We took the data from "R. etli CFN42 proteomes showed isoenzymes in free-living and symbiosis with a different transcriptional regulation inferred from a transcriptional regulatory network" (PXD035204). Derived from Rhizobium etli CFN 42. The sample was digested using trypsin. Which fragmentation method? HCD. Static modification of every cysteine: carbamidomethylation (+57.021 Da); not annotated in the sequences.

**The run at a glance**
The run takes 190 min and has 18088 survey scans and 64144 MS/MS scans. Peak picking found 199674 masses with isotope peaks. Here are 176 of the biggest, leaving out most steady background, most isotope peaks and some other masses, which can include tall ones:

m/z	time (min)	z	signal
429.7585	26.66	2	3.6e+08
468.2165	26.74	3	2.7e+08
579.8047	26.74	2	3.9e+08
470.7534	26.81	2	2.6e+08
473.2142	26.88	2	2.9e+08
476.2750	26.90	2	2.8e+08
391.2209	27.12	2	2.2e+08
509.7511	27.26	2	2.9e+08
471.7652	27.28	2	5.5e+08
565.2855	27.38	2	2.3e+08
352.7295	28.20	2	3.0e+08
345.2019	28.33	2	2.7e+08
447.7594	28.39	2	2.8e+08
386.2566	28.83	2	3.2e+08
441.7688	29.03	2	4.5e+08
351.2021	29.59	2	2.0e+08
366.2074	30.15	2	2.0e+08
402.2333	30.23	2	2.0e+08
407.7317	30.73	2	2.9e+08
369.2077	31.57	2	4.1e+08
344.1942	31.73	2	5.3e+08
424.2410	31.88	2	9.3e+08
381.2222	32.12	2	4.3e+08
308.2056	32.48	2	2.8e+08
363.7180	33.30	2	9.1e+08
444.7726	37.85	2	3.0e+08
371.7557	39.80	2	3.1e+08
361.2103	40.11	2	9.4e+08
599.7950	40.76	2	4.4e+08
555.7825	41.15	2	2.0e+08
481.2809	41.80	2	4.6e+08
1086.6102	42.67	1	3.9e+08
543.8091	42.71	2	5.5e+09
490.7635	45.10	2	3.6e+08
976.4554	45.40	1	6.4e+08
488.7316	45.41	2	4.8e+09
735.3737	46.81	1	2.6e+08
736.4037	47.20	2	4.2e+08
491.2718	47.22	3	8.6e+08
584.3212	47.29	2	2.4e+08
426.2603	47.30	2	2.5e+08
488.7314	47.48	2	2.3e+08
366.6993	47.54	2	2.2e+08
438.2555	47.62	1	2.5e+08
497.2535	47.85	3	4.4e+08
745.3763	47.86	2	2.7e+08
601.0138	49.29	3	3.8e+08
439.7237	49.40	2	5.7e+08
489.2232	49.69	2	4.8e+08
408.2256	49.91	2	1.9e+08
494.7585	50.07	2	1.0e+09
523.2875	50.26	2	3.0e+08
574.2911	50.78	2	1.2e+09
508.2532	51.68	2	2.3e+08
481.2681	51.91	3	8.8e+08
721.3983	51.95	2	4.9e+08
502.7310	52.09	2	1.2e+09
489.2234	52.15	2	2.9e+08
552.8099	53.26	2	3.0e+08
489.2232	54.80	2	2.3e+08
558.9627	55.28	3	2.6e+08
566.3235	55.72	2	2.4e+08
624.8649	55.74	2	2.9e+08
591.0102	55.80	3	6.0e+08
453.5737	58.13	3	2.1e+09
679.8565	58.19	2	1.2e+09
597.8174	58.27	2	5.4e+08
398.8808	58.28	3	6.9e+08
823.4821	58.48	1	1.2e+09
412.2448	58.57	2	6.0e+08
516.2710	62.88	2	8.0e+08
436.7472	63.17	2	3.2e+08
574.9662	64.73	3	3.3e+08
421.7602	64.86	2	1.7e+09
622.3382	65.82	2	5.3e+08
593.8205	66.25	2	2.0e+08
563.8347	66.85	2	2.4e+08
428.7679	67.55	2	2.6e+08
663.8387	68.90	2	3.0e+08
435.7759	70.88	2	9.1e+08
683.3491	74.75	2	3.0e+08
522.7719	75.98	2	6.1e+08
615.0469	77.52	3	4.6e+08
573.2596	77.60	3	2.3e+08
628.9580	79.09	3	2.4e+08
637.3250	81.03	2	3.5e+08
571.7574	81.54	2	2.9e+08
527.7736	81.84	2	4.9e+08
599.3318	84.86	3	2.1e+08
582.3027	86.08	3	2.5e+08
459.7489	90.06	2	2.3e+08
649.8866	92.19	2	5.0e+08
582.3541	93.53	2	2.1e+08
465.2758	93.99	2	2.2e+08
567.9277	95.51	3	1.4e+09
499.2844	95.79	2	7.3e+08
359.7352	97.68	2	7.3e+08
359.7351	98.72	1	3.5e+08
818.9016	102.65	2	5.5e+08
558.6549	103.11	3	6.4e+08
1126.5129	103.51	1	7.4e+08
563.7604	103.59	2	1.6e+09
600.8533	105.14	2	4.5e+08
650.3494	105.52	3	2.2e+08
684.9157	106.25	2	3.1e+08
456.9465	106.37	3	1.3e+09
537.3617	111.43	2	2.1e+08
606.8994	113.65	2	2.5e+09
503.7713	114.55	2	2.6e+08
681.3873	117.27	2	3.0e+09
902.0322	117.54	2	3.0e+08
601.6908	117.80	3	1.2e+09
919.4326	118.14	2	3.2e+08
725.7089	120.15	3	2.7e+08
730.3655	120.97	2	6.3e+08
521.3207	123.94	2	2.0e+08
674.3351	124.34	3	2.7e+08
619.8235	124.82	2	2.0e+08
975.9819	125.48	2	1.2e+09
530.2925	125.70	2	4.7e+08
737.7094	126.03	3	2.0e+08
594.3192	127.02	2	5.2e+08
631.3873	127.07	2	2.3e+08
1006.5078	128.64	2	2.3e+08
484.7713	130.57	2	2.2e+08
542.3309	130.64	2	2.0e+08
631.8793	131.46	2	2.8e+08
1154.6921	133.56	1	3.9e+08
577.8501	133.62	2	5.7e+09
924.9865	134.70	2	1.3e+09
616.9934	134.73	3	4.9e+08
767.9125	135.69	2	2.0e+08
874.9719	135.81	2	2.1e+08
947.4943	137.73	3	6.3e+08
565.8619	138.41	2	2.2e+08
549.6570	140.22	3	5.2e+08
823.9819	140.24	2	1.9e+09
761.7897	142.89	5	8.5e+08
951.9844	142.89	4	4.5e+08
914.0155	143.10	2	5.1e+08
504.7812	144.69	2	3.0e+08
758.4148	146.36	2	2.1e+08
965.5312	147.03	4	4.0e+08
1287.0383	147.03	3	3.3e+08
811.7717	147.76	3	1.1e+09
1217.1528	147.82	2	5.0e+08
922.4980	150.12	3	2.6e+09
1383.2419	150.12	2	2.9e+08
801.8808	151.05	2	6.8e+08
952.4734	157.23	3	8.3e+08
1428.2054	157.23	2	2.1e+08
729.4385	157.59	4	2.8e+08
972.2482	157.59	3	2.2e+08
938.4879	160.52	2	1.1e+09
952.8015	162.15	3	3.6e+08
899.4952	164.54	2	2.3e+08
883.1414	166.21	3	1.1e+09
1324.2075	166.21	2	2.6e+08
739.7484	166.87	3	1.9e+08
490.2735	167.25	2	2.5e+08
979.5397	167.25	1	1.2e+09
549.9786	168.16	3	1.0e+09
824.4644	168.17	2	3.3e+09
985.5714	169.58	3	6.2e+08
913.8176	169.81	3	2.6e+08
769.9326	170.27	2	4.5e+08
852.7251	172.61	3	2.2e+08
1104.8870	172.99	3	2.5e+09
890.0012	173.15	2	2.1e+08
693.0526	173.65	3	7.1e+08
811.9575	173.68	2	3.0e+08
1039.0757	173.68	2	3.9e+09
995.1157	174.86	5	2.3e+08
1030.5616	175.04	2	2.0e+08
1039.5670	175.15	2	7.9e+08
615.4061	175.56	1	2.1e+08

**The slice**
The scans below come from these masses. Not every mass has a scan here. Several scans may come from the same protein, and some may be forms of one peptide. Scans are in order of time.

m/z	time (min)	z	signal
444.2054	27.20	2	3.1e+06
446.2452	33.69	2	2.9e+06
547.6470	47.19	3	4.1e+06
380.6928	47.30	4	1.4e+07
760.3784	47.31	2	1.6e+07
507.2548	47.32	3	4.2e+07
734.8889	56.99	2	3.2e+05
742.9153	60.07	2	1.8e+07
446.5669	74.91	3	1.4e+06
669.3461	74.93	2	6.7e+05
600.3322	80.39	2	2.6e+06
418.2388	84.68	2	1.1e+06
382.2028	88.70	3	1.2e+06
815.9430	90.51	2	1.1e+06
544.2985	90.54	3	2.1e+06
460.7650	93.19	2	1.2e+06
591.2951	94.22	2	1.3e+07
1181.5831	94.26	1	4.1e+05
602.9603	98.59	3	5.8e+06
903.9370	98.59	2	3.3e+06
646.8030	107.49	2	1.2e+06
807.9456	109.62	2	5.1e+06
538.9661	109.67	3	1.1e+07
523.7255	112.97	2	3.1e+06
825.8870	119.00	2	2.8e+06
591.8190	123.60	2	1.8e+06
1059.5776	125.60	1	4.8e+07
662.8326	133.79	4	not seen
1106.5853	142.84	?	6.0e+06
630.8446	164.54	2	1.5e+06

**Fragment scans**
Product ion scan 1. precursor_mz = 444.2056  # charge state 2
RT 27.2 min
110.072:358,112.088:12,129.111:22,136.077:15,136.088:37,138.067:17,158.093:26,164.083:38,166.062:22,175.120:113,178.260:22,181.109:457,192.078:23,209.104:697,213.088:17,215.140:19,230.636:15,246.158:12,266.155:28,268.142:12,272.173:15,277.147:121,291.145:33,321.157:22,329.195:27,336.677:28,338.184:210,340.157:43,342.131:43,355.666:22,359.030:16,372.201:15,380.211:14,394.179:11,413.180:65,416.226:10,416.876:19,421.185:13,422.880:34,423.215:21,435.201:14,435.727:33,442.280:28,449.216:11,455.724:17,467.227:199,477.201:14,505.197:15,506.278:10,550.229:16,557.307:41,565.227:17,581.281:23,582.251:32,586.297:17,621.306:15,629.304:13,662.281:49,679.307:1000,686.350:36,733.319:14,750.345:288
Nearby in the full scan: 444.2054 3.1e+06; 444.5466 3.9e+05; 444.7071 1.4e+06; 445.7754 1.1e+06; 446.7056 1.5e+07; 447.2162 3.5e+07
Possible sequences:
#1 HAPDEYR, 0.99
From: Glycosyl/methyltransferase hybrid protein (RHE_CH00755, Q2KC67)
Ion assignments: y1 at 175.120, y2 at 338.184, y3 at 467.227, y4 at 582.251, y5 at 679.307, y5²⁺ at 340.157, y6 at 750.345, b2 at 209.104, b4 at 421.185, b5 at 550.229, y1-NH3 at 158.093, y2-NH3 at 321.157, y3-H2O at 449.216, y4-NH3 at 565.227, y5-NH3 at 662.281, y6-NH3 at 733.319, a2 at 181.109, p-H2O²⁺ at 435.201, internal PD at 213.088, internal PDE at 342.131, internal PDEY at 505.197, H immonium at 110.072, R-NH3 immonium at 112.088, Y immonium at 136.077

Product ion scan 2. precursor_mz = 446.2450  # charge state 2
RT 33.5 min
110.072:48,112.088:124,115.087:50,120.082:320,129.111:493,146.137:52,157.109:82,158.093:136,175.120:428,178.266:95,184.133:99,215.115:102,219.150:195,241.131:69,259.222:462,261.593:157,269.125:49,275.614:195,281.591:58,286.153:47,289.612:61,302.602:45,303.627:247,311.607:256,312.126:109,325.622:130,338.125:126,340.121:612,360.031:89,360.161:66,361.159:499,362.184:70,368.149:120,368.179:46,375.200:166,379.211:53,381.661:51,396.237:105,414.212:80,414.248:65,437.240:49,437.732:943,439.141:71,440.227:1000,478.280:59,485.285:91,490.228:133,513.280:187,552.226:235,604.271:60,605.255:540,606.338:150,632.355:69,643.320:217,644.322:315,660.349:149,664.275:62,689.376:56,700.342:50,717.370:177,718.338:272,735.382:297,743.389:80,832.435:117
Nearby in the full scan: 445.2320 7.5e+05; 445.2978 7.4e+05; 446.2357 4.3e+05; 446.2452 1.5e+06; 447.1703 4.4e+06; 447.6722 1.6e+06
Possible sequences:
#1 REQVFGR, 0.99
From: Hypothetical conserved protein (RHE_CH02553, Q2K759)
Ion assignments: y1 at 175.120, y3 at 379.211, y4 at 478.280, y5 at 606.338, y6 at 735.382, b2 at 286.153, b3 at 414.212, b4 at 513.280, b5 at 660.349, b6 at 717.370, y1-H2O at 157.109, y1-NH3 at 158.093, y2-NH3 at 215.115, y3-NH3 at 362.184, b2-NH3 at 269.125, b5-NH3 at 643.320, b6-NH3 at 700.342, a4 at 485.285, a5 at 632.355, a6 at 689.376, p-H2O²⁺ at 437.240, p-NH3²⁺ at 437.732, R-NH3 immonium at 112.088, F immonium at 120.082

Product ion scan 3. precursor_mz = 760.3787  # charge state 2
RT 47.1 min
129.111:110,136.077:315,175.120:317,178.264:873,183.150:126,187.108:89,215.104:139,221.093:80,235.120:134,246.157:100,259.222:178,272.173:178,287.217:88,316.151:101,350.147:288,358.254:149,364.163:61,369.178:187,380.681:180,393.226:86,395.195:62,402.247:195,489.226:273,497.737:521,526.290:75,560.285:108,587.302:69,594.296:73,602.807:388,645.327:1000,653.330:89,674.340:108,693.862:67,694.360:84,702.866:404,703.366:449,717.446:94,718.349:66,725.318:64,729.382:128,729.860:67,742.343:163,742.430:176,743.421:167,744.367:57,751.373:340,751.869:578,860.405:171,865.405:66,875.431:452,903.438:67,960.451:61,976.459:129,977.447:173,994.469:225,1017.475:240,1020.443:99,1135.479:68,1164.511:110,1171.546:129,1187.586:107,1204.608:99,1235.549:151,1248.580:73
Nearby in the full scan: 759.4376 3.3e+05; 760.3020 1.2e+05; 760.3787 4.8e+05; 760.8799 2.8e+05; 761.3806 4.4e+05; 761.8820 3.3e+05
Possible sequences:
#1 DVTPIPHN[Deamidated]GCRPR, 0.98
From: Small ribosomal subunit protein uS11 (rpsK, Q2K9J3)
Ion assignments: y1 at 175.120, y2 at 272.173, y5 at 645.327, y6²⁺ at 380.681, y8 at 994.469, y8²⁺ at 497.737, y10 at 1204.608, y10²⁺ at 602.807, y11²⁺ at 653.330, y12²⁺ at 702.866, b2 at 215.104, b3 at 316.151, b5 at 526.290, b8 at 875.431, b11 at 1248.580, y8-NH3 at 977.447, y8-NH3²⁺ at 489.226, y10-NH3 at 1187.586, y10-NH3²⁺ at 594.296, y12-H2O²⁺ at 693.862, b4-H2O at 395.195, a2 at 187.108, p-H2O²⁺ at 751.373, p-NH3²⁺ at 751.869, internal PH at 235.120, internal PHN[Deamidated] at 350.147, internal PIPHN[Deamidated] at 560.285, y12-H2O²⁺+i at 694.360, y12²⁺+i at 703.366

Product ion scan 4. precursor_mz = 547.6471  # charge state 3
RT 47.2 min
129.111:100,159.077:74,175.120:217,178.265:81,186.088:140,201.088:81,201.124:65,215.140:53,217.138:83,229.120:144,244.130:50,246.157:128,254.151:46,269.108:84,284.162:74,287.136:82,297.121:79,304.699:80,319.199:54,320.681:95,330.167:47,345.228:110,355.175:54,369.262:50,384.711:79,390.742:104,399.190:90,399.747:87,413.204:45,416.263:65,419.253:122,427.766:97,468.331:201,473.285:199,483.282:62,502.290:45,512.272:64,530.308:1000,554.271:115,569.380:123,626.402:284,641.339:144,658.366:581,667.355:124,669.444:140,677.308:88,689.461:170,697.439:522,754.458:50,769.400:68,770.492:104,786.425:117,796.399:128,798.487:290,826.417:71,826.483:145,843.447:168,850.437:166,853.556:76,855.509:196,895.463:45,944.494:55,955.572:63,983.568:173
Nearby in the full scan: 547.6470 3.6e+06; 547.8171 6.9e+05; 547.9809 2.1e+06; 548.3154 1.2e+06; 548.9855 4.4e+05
Possible sequences:
#1 RVLVTGATGQQGGAVAR, 0.99
From: Hypothetical conserved protein (RHE_CH02553, Q2K759)
Ion assignments: y1 at 175.120, y2 at 246.157, y3 at 345.228, y4 at 416.263, y5 at 473.285, y6 at 530.308, y7 at 658.366, y8 at 786.425, y9 at 843.447, y10 at 944.494, b3 at 369.262, b4 at 468.331, b5 at 569.380, b6 at 626.402, b7 at 697.439, b8 at 798.487, b8²⁺ at 399.747, b9 at 855.509, b10 at 983.568, y7-NH3 at 641.339, y8-NH3 at 769.400, y9-NH3 at 826.417, b6-H2O²⁺ at 304.699, b8-H2O²⁺ at 390.742, b9-H2O²⁺ at 419.253, b10-H2O²⁺ at 483.282, a7 at 669.444, a8 at 770.492, a10 at 955.572, internal TG at 159.077, internal GQ at 186.088, internal VT at 201.124, internal TGQ at 287.136

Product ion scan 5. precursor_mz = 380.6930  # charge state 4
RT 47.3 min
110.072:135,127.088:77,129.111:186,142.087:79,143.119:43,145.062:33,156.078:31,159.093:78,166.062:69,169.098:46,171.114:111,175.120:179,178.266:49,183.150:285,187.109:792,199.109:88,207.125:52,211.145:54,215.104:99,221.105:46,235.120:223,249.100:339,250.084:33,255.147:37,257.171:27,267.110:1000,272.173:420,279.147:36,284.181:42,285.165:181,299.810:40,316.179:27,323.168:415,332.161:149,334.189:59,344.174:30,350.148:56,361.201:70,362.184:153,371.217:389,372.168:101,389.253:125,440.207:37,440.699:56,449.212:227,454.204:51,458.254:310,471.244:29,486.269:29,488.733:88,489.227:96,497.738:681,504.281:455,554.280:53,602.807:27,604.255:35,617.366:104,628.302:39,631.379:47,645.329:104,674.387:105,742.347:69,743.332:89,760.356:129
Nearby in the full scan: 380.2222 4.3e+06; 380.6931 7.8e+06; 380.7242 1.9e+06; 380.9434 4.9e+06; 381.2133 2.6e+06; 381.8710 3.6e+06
Same neutral mass as scan 3, in a different charge state and at about the same time. The peaks in common include that scan's b2, y1, y2, y5, y8²⁺ and y10²⁺.
Possible sequences:
#1 DVTPIPHN[Deamidated]GCRPR, 0.99
From: Small ribosomal subunit protein uS11 (rpsK, Q2K9J3)
Ion assignments: y1 at 175.120, y2 at 272.173, y5 at 645.329, y5²⁺ at 323.168, y6 at 760.356, y7²⁺ at 449.212, y7³⁺ at 299.810, y8²⁺ at 497.738, y8³⁺ at 332.161, y9²⁺ at 554.280, y10²⁺ at 602.807, b2 at 215.104, y2-NH3 at 255.147, y5-NH3 at 628.302, y6-NH3 at 743.332, y6-NH3²⁺ at 372.168, y7-NH3²⁺ at 440.699, y8-NH3²⁺ at 489.227, a2 at 187.109, internal TP-CO at 171.114, internal PI-CO at 183.150, internal TP at 199.109, internal PH-CO at 207.125, internal PI at 211.145, internal PH at 235.120, internal PHN[Deamidated] at 350.148, H immonium at 110.072

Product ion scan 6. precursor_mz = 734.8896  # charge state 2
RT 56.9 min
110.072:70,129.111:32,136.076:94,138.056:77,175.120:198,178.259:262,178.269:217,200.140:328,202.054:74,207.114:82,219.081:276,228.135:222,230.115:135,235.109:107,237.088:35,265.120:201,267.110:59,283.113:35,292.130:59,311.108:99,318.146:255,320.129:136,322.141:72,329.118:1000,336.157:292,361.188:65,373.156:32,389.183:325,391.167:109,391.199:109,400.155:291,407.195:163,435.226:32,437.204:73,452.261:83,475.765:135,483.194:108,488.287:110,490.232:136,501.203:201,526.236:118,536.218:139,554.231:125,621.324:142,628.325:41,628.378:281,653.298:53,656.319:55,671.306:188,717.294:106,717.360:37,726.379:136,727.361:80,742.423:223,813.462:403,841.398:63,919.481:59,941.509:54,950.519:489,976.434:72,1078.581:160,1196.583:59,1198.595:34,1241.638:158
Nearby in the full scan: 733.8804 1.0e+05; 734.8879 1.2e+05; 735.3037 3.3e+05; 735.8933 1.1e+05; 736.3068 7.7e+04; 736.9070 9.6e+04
Possible sequences:
#1 NIYQHANPSAVVR, 0.99
From: Aldolase protein (RHE_PB00072, Q2K201)
Ion assignments: y1 at 175.120, y6 at 628.378, y7 at 742.423, y8 at 813.462, y9 at 950.519, y9²⁺ at 475.765, y10 at 1078.581, y11 at 1241.638, y11²⁺ at 621.324, b2 at 228.135, b3 at 391.199, b5 at 656.319, b6 at 727.361, b7 at 841.398, a2 at 200.140, a5 at 628.325, p-NH3²⁺ at 726.379, H immonium at 110.072, Y immonium at 136.076

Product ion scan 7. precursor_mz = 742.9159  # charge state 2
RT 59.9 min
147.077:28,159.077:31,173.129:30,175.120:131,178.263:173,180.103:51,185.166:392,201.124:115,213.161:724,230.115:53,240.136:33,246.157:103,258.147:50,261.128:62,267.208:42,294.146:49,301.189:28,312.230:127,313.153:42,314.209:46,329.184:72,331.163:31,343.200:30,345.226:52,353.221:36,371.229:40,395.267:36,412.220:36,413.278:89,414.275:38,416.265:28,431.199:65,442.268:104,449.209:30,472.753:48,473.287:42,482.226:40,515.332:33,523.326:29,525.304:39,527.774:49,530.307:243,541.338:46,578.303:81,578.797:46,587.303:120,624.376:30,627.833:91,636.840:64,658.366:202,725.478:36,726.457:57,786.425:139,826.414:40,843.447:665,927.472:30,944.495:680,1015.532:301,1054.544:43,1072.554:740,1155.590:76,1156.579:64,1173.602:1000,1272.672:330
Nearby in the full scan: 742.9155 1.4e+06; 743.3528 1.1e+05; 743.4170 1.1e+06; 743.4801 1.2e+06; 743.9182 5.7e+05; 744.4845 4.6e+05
Relative to scan 4, the neutral mass is about 156.10 Da lighter. Shared peaks include that scan's y3, y4, y5, y6, y7, y8, y9 and y10. Shifted by that mass: scan 4's b3 to 213.161 (b2 here), b4 to 312.230 (b3 here), b5 to 413.278 (b4 here), b7 to 541.338 (b6 here).
Possible sequences:
#1 VLVTGATGQQGGAVAR, 0.99
From: Hypothetical conserved protein (RHE_CH02553, Q2K759)
Ion assignments: y1 at 175.120, y2 at 246.157, y3 at 345.226, y4 at 416.265, y5 at 473.287, y6 at 530.307, y7 at 658.366, y8 at 786.425, y9 at 843.447, y10 at 944.495, y10²⁺ at 472.753, y11 at 1015.532, y12 at 1072.554, y13 at 1173.602, y13²⁺ at 587.303, y14 at 1272.672, y14²⁺ at 636.840, b2 at 213.161, b3 at 312.230, b4 at 413.278, b6 at 541.338, y9-NH3 at 826.414, y10-NH3 at 927.472, y12-H2O at 1054.544, y12-H2O²⁺ at 527.774, y13-H2O at 1155.590, y13-NH3 at 1156.579, y13-H2O²⁺ at 578.303, y13-NH3²⁺ at 578.797, y14-H2O²⁺ at 627.833, b4-H2O at 395.267, b6-H2O at 523.326, b7-H2O at 624.376, a2 at 185.166, internal TG at 159.077, internal VT-CO at 173.129, internal VT at 201.124, internal TGA at 230.115, internal VTG-H2O at 240.136, internal VTG at 258.147, internal LVT at 314.209, internal VTGA at 329.184, internal TGAT at 331.163, internal LVTG at 371.229

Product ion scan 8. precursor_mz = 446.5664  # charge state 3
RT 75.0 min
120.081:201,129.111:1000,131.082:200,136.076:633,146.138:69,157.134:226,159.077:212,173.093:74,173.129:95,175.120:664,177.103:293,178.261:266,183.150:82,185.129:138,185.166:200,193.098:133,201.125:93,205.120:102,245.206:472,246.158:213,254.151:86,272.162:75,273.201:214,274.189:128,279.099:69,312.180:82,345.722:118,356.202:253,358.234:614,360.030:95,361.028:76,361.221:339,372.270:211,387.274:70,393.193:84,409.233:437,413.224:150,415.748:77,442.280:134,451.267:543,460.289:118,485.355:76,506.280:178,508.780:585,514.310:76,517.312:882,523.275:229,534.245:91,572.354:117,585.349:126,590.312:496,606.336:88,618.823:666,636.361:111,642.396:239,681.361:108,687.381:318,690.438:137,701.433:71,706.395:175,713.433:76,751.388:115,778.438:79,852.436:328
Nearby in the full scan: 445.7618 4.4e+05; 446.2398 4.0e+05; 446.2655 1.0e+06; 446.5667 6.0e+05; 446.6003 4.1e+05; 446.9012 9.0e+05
Possible sequences:
#1 TGYDADIASLRR, 0.99
From: Hypothetical conserved protein (RHE_CH02553, Q2K759)
Ion assignments: y1 at 175.120, y6²⁺ at 358.234, y7²⁺ at 415.748, y8²⁺ at 451.267, y9²⁺ at 508.780, y10²⁺ at 590.312, y11²⁺ at 618.823, b2 at 159.077, y4-NH3 at 514.310, y5-NH3 at 585.349, a2 at 131.082, internal IAS-H2O at 254.151, internal IAS at 272.162, Y immonium at 136.076

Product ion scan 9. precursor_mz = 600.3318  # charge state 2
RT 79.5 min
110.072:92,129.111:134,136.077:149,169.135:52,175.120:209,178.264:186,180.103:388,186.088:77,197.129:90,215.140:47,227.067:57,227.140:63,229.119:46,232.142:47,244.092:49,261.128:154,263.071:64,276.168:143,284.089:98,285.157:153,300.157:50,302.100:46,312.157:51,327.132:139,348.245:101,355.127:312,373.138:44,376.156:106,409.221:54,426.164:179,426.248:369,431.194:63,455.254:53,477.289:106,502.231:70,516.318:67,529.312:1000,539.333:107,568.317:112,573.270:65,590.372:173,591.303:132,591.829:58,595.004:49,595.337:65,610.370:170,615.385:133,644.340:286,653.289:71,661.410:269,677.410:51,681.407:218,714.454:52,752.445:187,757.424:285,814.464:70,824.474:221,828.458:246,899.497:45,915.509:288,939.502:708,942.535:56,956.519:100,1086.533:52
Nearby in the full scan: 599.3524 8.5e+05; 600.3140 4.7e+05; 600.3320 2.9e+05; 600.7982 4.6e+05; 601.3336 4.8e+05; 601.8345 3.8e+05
Possible sequences:
#1 QGVYAAALPPGR, 0.99
From: Hypothetical conserved protein (RHE_CH02553, Q2K759)
Ion assignments: y1 at 175.120, y2 at 232.142, y4 at 426.248, y5 at 539.333, y6 at 610.370, y7 at 681.407, y8 at 752.445, y9 at 915.509, b2 at 186.088, b3 at 285.157, y4-NH3 at 409.221, b4-NH3 at 431.194, b5-NH3 at 502.231, b6-NH3 at 573.270, Y immonium at 136.077

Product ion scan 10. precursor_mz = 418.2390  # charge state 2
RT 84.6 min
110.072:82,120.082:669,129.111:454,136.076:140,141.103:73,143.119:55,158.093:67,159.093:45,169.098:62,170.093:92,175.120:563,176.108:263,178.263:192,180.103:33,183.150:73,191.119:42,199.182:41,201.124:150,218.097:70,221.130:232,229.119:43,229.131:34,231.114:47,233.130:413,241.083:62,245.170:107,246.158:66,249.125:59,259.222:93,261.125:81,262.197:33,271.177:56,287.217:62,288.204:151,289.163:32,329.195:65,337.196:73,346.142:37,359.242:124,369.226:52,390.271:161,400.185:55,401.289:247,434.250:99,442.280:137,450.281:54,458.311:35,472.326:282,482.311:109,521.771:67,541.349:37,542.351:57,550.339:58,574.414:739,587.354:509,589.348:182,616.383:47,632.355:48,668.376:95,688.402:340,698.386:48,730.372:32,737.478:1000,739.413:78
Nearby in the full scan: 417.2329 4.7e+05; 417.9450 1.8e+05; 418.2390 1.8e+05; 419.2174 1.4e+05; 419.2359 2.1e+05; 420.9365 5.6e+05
Possible sequences:
#1 FTDILAR, 0.99
From: Probable transcriptional regulator protein, IclR family (RHE_CH00856, Q2KBW9)
Ion assignments: y1 at 175.120, y2 at 246.158, y3 at 359.242, y4 at 472.326, y5 at 587.354, y6 at 688.402, b2 at 249.125, y1-NH3 at 158.093, y2-NH3 at 229.131, b2-H2O at 231.114, b3-H2O at 346.142, a2 at 221.130, F immonium at 120.082

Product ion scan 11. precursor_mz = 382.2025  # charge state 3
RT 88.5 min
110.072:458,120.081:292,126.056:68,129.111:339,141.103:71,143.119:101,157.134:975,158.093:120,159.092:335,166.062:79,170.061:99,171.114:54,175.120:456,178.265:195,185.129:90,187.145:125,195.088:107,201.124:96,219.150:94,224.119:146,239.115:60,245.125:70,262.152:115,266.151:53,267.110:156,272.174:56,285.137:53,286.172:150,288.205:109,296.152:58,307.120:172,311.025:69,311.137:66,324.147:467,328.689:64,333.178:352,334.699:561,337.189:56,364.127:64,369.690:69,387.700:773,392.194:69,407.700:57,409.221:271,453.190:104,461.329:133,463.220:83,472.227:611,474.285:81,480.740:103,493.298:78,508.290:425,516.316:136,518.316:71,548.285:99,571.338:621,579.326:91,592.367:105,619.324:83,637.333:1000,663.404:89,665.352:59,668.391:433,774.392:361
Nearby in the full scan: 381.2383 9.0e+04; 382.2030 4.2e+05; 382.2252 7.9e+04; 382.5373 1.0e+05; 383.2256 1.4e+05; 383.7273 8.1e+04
Possible sequences:
#1 AIWHEVFSR, 0.99
From: Glycosyl/methyltransferase hybrid protein (RHE_CH00755, Q2KC67)
Ion assignments: y1 at 175.120, y2 at 262.152, y3 at 409.221, y4 at 508.290, y5 at 637.333, y6 at 774.392, y6²⁺ at 387.700, y7²⁺ at 480.740, b2 at 185.129, y1-NH3 at 158.093, y2-NH3 at 245.125, y3-NH3 at 392.194, y5-H2O at 619.324, y7-NH3²⁺ at 472.227, a2 at 157.134, internal HE-CO at 239.115, internal HE at 267.110, internal WH-CO at 296.152, internal WH at 324.147, internal WHE at 453.190, internal EVFS at 463.220, H immonium at 110.072, F immonium at 120.081, W immonium at 159.092

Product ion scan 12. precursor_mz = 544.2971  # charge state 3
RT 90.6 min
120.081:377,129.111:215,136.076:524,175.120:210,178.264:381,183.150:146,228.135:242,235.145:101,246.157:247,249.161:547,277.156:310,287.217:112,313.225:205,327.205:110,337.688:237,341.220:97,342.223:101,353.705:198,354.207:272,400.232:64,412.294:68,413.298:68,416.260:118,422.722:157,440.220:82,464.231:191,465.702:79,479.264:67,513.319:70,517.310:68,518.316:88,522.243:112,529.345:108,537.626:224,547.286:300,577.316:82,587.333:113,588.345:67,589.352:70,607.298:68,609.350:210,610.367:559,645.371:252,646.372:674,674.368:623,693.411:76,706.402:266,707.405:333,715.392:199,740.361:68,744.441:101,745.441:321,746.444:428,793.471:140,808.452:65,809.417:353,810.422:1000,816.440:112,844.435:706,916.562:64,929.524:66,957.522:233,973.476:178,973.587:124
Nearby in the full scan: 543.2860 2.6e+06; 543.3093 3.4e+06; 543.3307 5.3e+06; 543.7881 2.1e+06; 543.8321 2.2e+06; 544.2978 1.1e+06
Possible sequences:
#1 RPIGYQELPIAAM[Oxidation]R, 0.99
From: Hypothetical conserved protein (RHE_CH02553, Q2K759)
Ion assignments: y1 at 175.120, y4 at 464.231, y5 at 577.316, y6 at 674.368, y6²⁺ at 337.688, b5 at 587.333, b6 at 715.392, b7 at 844.435, b7²⁺ at 422.722, b8 at 957.522, b8²⁺ at 479.264, y4-CH4SO at 400.232, y5-CH4SO at 513.319, y6-CH4SO at 610.367, a7 at 816.440, a8 at 929.524, Y immonium at 136.076

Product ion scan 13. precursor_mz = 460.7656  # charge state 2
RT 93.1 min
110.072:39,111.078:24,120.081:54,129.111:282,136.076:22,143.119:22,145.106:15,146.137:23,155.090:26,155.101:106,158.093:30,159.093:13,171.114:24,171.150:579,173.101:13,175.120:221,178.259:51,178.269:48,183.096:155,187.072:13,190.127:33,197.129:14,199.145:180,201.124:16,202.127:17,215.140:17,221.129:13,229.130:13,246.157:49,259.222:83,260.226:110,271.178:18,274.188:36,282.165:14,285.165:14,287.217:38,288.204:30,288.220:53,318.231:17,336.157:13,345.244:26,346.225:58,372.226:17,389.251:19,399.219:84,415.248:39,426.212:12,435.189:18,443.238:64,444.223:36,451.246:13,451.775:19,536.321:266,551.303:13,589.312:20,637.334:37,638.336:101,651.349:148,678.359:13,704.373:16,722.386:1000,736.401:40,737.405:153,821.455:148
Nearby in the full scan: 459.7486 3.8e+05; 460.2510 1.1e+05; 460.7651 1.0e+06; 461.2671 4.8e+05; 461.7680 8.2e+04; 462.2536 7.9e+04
Possible sequences:
#1 VVADFTLR, 0.99
From: Glycosyl/methyltransferase hybrid protein (RHE_CH00755, Q2KC67)
Ion assignments: y1 at 175.120, y2 at 288.204, y3 at 389.251, y4 at 536.321, y5 at 651.349, y6 at 722.386, y7 at 821.455, b2 at 199.145, y1-NH3 at 158.093, y2-NH3 at 271.178, y3-NH3 at 372.226, y6-H2O at 704.373, a2 at 171.150, internal VA-CO at 143.119, internal VA at 171.114, internal AD at 187.072, internal TL-H2O at 197.129, internal TL at 215.140, internal ADFT at 435.189, F immonium at 120.081

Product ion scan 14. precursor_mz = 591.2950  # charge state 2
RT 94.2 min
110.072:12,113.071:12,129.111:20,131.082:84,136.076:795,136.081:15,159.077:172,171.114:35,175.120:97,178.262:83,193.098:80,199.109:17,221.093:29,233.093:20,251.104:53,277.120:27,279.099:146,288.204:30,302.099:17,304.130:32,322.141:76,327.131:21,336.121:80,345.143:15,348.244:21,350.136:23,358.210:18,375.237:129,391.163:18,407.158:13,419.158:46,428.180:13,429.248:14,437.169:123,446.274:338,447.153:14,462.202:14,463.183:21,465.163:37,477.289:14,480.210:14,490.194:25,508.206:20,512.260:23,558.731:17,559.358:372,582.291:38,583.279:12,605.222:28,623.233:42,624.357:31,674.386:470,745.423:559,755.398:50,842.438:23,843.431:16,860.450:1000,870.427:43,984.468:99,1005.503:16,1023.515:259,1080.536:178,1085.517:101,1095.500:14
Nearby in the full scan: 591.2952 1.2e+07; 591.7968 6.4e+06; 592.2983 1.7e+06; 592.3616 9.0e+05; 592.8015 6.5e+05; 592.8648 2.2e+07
Compared with scan 8, this peptide measures about 156.10 Da lighter. Shared peaks include scan 8's b2 and y1. Shifted by that mass, divided by the ion's charge: scan 8's y10²⁺ to 512.260 (y9²⁺ here).
Possible sequences:
#1 TGYDADIASLR, 0.99
From: Hypothetical conserved protein (RHE_CH02553, Q2K759)
Ion assignments: y1 at 175.120, y2 at 288.204, y3 at 375.237, y4 at 446.274, y5 at 559.358, y6 at 674.386, y7 at 745.423, y8 at 860.450, y9 at 1023.515, y9²⁺ at 512.260, y10 at 1080.536, b2 at 159.077, b3 at 322.141, b4 at 437.169, b5 at 508.206, b6 at 623.233, y3-NH3 at 358.210, y4-NH3 at 429.248, y8-H2O at 842.438, y8-NH3 at 843.431, y9-H2O at 1005.503, b3-H2O at 304.130, b4-H2O at 419.158, b5-H2O at 490.194, b6-H2O at 605.222, a2 at 131.082, a5 at 480.210, p-H2O²⁺ at 582.291, internal GY-CO at 193.098, internal GY at 221.093, internal YD-CO at 251.104, internal YD at 279.099, internal DAD at 302.099, internal GYD at 336.121, internal YDA at 350.136, internal GYDA at 407.158, internal YDAD at 465.163, Y immonium at 136.076

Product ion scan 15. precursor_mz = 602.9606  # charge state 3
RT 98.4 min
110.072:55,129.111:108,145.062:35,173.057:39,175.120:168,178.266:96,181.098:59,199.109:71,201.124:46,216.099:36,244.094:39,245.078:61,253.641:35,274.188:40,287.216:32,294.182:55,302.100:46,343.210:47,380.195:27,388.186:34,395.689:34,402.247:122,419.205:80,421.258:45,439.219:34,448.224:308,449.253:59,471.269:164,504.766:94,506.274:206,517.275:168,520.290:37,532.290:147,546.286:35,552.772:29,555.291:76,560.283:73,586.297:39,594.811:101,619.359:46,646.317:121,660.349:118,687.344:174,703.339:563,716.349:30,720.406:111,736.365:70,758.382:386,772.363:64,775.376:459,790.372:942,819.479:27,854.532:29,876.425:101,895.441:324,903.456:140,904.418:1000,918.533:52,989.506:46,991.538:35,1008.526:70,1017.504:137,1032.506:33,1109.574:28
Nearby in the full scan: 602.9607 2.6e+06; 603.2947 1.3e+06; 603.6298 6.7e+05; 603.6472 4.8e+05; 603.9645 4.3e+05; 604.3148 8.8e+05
Possible sequences:
#1 RFDIAGDELSGEDQVR, 0.99
From: Hypothetical conserved protein (RHE_CH02553, Q2K759)
Ion assignments: y1 at 175.120, y2 at 274.188, y3 at 402.247, y4 at 517.275, y5 at 646.317, y6 at 703.339, y7 at 790.372, y7²⁺ at 395.689, y8 at 903.456, y9 at 1032.506, b3 at 419.205, b4 at 532.290, b6 at 660.349, b7 at 775.376, b8 at 904.418, b9 at 1017.504, b10²⁺ at 552.772, y7-H2O at 772.363, b5-NH3 at 586.297, a8 at 876.425, a9 at 989.506, internal SG at 145.062, internal GD at 173.057, internal LS at 201.124, internal DQ-CO at 216.099, internal DQ at 244.094, internal DE at 245.078, internal GDE at 302.100

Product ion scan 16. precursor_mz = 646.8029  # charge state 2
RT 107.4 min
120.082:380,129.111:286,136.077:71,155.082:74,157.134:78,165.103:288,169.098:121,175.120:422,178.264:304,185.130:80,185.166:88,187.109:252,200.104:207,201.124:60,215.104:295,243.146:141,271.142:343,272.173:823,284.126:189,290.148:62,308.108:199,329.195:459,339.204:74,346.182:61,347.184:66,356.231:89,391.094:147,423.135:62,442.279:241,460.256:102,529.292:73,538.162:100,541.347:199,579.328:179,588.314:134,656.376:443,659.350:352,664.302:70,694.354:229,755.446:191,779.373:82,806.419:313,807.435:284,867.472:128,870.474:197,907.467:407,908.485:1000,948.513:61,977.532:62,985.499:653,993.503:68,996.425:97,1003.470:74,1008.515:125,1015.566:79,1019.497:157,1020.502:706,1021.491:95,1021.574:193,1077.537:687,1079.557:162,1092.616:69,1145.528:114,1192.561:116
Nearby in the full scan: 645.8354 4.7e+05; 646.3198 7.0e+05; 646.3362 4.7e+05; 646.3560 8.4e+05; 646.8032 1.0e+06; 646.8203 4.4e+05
Possible sequences:
#1 FCDDVDVLPGR, 0.99
From: Glycosyl/methyltransferase hybrid protein (RHE_CH00755, Q2KC67)
Ion assignments: y1 at 175.120, y3 at 329.195, y4 at 442.279, y5 at 541.347, y6 at 656.376, y7 at 755.446, y8 at 870.474, y9 at 985.499, y10 at 1145.528, b2 at 308.108, b3 at 423.135, b4 at 538.162, internal CDD at 391.094, F immonium at 120.082
Probable second peptide in the scan: AGAAITIDAAYVR, 2+, precursor 646.36. Ions: b3 at 200.104, b4 at 271.142, y5 at 579.328, y6 at 694.354, y7 at 807.435, y8 at 908.485, y9 at 1021.574, y10 at 1092.616

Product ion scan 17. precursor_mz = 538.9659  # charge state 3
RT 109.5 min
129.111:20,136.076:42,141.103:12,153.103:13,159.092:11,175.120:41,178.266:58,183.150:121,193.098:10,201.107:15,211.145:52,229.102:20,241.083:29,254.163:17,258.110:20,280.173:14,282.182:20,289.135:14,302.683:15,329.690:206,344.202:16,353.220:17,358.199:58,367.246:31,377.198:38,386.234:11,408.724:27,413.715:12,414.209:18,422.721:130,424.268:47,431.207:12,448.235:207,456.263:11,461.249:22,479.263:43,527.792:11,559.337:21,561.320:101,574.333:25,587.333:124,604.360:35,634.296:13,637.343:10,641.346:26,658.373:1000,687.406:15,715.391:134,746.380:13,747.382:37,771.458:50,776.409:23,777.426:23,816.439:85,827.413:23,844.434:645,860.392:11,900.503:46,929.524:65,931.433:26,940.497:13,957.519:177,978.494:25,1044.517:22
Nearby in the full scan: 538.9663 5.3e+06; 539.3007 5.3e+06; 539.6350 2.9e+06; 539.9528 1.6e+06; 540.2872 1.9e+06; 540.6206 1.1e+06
Relative to scan 12, this peptide measures about 15.99 Da lighter. Recurring here: scan 12's b5, b6, b7, b7²⁺, b8, b8²⁺ and y1. Moved by the same mass, divided by the ion's charge: that scan's y4 to 448.235, y5 to 561.320, y6 to 658.373, y6²⁺ to 329.690.
Possible sequences:
#1 RPIGYQELPIAAMR, 0.99
From: Hypothetical conserved protein (RHE_CH02553, Q2K759)
Ion assignments: y1 at 175.120, y3 at 377.198, y4 at 448.235, y5 at 561.320, y6 at 658.373, y6²⁺ at 329.690, y7 at 771.458, y7²⁺ at 386.234, y8 at 900.503, b2 at 254.163, b3 at 367.246, b4 at 424.268, b5 at 587.333, b6 at 715.391, b6²⁺ at 358.199, b7 at 844.434, b7²⁺ at 422.721, b8 at 957.519, b8²⁺ at 479.263, b9²⁺ at 527.792, y2-NH3 at 289.135, y4-NH3 at 431.207, y6-NH3 at 641.346, b7-NH3 at 827.413, b7-H2O²⁺ at 413.715, b7-NH3²⁺ at 414.209, b8-NH3 at 940.497, a5 at 559.337, a7 at 816.439, a8 at 929.524, internal PI-CO at 183.150, internal PI at 211.145, internal QE at 258.110, internal PIA at 282.182, internal PIAA at 353.220, Y immonium at 136.076

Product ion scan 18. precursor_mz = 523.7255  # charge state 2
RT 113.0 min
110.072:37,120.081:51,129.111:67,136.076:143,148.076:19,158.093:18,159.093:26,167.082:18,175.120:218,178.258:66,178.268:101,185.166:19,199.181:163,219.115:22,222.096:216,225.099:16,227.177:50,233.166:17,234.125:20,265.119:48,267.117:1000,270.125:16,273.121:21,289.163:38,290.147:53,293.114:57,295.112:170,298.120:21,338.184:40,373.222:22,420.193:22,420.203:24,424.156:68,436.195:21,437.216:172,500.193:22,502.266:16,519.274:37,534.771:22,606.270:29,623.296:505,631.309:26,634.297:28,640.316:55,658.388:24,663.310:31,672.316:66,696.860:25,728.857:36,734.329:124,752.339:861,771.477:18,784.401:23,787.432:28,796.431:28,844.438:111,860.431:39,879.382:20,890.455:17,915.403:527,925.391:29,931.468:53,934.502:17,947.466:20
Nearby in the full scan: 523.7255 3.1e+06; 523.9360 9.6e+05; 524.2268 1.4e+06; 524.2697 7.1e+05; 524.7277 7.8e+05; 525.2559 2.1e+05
Possible sequences:
#1 MYEWFDR, 0.99
From: Hypothetical conserved protein (RHE_CH02553, Q2K759)
Ion assignments: y1 at 175.120, y2 at 290.147, y3 at 437.216, y4 at 623.296, y5 at 752.339, y6 at 915.403, b2 at 295.112, b3 at 424.156, y1-NH3 at 158.093, y2-NH3 at 273.121, y3-NH3 at 420.193, y4-NH3 at 606.270, y5-H2O at 734.329, a2 at 267.117, internal YE-CO at 265.119, internal YE at 293.114, F immonium at 120.081, Y immonium at 136.076, W immonium at 159.093

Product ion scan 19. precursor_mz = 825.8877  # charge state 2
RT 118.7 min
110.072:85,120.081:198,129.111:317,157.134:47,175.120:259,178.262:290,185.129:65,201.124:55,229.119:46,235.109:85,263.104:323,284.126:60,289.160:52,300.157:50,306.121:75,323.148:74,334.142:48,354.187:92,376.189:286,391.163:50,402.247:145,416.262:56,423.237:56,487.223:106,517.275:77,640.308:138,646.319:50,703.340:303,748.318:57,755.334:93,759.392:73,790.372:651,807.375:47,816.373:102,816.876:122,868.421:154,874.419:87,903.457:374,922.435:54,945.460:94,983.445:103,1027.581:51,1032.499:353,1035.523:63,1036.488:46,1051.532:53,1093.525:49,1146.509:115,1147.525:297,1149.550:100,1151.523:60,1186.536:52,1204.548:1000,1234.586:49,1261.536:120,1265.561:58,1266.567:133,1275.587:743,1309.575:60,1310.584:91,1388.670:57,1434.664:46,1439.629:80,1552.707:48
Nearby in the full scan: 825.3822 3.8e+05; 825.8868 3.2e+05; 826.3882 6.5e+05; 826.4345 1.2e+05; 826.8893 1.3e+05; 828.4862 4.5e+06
Against scan 15, the neutral mass is about 156.10 Da lighter. Shared peaks include scan 15's y1, y3, y4, y5, y6, y7, y8 and y9. Moved by the same mass: that scan's b3 to 263.104 (b2 here), b4 to 376.189 (b3 here), b8 to 748.318 (b7 here).
Possible sequences:
#1 FDIAGDELSGEDQVR, 0.99
From: Hypothetical conserved protein (RHE_CH02553, Q2K759)
Ion assignments: y1 at 175.120, y3 at 402.247, y4 at 517.275, y5 at 646.319, y6 at 703.340, y7 at 790.372, y8 at 903.457, y9 at 1032.499, y10 at 1147.525, y11 at 1204.548, y12 at 1275.587, y13 at 1388.670, b2 at 263.104, b3 at 376.189, b7 at 748.318, y11-H2O at 1186.536, a2 at 235.109, p-H2O²⁺ at 816.876, internal IA-CO at 157.134, internal IA at 185.129, internal LS at 201.124, internal DI at 229.119, internal DIA at 300.157, F immonium at 120.081
Probable second peptide in the scan: QGHMPADIALECGFADQAHFTR, 3+, precursor 824.71. Ions: b3 at 323.148, y3 at 423.237, y6 at 759.392, y7 at 874.419, y8 at 945.460, y10 at 1149.550, y11 at 1309.575

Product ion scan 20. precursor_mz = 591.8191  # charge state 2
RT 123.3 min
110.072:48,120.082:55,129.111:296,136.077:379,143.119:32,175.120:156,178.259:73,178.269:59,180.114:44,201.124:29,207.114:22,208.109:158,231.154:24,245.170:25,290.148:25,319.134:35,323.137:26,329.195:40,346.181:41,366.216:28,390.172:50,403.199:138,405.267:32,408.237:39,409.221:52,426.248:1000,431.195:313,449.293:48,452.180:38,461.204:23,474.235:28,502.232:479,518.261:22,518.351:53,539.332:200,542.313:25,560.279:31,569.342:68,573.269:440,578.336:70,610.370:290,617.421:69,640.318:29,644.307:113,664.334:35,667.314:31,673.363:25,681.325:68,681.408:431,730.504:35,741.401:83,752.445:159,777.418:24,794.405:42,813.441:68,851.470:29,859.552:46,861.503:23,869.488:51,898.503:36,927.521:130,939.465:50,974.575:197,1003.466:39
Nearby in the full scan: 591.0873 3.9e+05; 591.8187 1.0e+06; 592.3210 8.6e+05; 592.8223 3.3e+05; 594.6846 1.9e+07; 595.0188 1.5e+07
Relative to scan 9, this peptide measures about 17.03 Da lighter. Recurring here: scan 9's y1, y4, y5, y6, y7 and y8.
Possible sequences:
#1 [Gln->pyro-Glu]-QGVYAAALPPGR, 0.99
From: Hypothetical conserved protein (RHE_CH02553, Q2K759)
Ion assignments: y1 at 175.120, y3 at 329.195, y4 at 426.248, y5 at 539.332, y6 at 610.370, y7 at 681.408, y8 at 752.445, b4 at 431.195, b5 at 502.232, b6 at 573.269, b7 at 644.307, y4-H2O at 408.237, y4-NH3 at 409.221, a4 at 403.199, a5 at 474.235, Y immonium at 136.077

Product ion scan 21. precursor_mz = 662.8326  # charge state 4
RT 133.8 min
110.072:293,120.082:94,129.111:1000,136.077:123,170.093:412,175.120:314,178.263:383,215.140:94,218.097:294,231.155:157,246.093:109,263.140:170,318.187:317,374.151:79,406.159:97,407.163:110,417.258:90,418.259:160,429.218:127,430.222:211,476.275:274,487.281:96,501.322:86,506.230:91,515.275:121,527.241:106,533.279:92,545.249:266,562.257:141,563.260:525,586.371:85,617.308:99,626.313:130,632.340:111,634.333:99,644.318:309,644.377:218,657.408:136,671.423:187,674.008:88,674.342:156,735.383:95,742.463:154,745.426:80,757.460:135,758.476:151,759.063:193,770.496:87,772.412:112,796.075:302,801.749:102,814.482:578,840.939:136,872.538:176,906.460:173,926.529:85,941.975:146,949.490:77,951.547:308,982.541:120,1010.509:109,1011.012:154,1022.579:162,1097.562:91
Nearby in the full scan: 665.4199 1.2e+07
Possible sequences:
#1 NMQAALHAMHYMNLAHGLGVEAIR, 0.99
From: Beta-glucosidase (bglSch, Q2K441)
Ion assignments: y1 at 175.120, y6 at 644.377, y7 at 757.460, y8 at 814.482, y9 at 951.547, y9²⁺ at 476.275, y10 at 1022.579, y14²⁺ at 772.412, y14³⁺ at 515.275, y15²⁺ at 840.939, y16²⁺ at 906.460, y17²⁺ at 941.975, y18²⁺ at 1010.509, y18³⁺ at 674.008, y20³⁺ at 735.383, y21³⁺ at 759.063, y22³⁺ at 801.749, b2 at 246.093, b3 at 374.151, a2 at 218.097, H immonium at 110.072, Y immonium at 136.077, y18³⁺+i at 674.342, y18²⁺+i at 1011.012

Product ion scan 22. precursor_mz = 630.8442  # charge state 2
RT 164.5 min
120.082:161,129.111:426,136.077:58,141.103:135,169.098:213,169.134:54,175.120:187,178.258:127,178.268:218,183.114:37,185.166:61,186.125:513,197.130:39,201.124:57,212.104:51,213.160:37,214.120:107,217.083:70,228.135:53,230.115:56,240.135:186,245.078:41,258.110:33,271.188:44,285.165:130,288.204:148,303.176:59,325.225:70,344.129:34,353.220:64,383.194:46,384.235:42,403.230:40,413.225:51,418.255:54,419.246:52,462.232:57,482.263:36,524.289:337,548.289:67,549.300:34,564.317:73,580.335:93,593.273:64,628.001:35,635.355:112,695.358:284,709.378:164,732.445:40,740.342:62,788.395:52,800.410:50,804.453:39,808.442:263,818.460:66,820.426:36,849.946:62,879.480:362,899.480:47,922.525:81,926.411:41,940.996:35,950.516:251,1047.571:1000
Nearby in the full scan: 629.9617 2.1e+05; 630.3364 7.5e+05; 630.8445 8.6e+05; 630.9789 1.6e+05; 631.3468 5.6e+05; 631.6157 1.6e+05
Possible sequences:
#1 NVPAAIFEMLR, 0.99
From: Glycosyl/methyltransferase hybrid protein (RHE_CH00755, Q2KC67)
Ion assignments: y1 at 175.120, y2 at 288.204, y3 at 419.246, y4 at 548.289, y5 at 695.358, y6 at 808.442, y7 at 879.480, y8 at 950.516, y9 at 1047.571, y9²⁺ at 524.289, b2 at 214.120, b6-NH3 at 549.300, a2 at 186.125, internal PA-CO at 141.103, internal PA at 169.098, internal VP-CO at 169.134, internal VP at 197.130, internal PAA at 240.135, internal PAAI at 353.220, F immonium at 120.082

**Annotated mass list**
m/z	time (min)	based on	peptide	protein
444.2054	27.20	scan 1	HAPDEYR	Glycosyl/methyltransferase hybrid protein (Q2KC67)
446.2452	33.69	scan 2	REQVFGR	Hypothetical conserved protein (Q2K759)
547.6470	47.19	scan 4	RVLVTGATGQQGGAVAR	Hypothetical conserved protein (Q2K759)
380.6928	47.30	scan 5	DVTPIPHN[Deamidated]GCRPR	rpsK
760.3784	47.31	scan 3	DVTPIPHN[Deamidated]GCRPR	rpsK
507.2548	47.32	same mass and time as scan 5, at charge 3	DVTPIPHN[Deamidated]GCRPR	rpsK
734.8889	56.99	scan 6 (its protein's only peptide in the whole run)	NIYQHANPSAVVR	Aldolase protein (Q2K201) (rests on one peptide)
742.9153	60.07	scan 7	VLVTGATGQQGGAVAR	Hypothetical conserved protein (Q2K759)
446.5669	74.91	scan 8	TGYDADIASLRR	Hypothetical conserved protein (Q2K759)
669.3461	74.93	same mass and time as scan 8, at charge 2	TGYDADIASLRR	Hypothetical conserved protein (Q2K759)
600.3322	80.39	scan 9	QGVYAAALPPGR	Hypothetical conserved protein (Q2K759)
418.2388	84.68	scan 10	FTDILAR	Probable transcriptional regulator protein, IclR family (Q2KBW9)
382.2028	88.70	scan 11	AIWHEVFSR	Glycosyl/methyltransferase hybrid protein (Q2KC67)
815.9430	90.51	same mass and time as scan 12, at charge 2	RPIGYQELPIAAM[Oxidation]R	Hypothetical conserved protein (Q2K759)
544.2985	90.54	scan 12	RPIGYQELPIAAM[Oxidation]R	Hypothetical conserved protein (Q2K759)
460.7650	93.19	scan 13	VVADFTLR	Glycosyl/methyltransferase hybrid protein (Q2KC67)
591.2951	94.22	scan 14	TGYDADIASLR	Hypothetical conserved protein (Q2K759)
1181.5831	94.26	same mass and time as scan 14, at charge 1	TGYDADIASLR	Hypothetical conserved protein (Q2K759)
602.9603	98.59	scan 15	RFDIAGDELSGEDQVR	Hypothetical conserved protein (Q2K759)
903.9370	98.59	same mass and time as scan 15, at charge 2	RFDIAGDELSGEDQVR	Hypothetical conserved protein (Q2K759)
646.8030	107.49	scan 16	FCDDVDVLPGR	Glycosyl/methyltransferase hybrid protein (Q2KC67)
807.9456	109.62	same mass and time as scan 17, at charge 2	RPIGYQELPIAAMR	Hypothetical conserved protein (Q2K759)
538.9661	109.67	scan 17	RPIGYQELPIAAMR	Hypothetical conserved protein (Q2K759)
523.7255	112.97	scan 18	MYEWFDR	Hypothetical conserved protein (Q2K759)
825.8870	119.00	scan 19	FDIAGDELSGEDQVR	Hypothetical conserved protein (Q2K759)
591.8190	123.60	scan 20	[Gln->pyro-Glu]-QGVYAAALPPGR	Hypothetical conserved protein (Q2K759)
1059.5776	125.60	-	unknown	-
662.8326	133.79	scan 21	NMQAALHAMHYMNLAHGLGVEAIR	bglSch
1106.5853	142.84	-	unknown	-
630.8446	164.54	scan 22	NVPAAIFEMLR	Glycosyl/methyltransferase hybrid protein (Q2KC67)

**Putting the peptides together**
- Scans 1, 11, 13, 16 and 22: 5 peptides of Glycosyl/methyltransferase hybrid protein (RHE_CH00755, Q2KC67). These scans cover residues 205-215, 663-673, 741-749, 765-771 and 782-789 of its 935 residues.
- Scans 2, 4, 7, 8, 9, 12, 14, 15, 17, 18, 19 and 20: 10 peptides of Hypothetical conserved protein (RHE_CH02553, Q2K759). These scans cover residues 6-22, 164-175, 196-218, 226-239 and 248-266 of its 293 residues.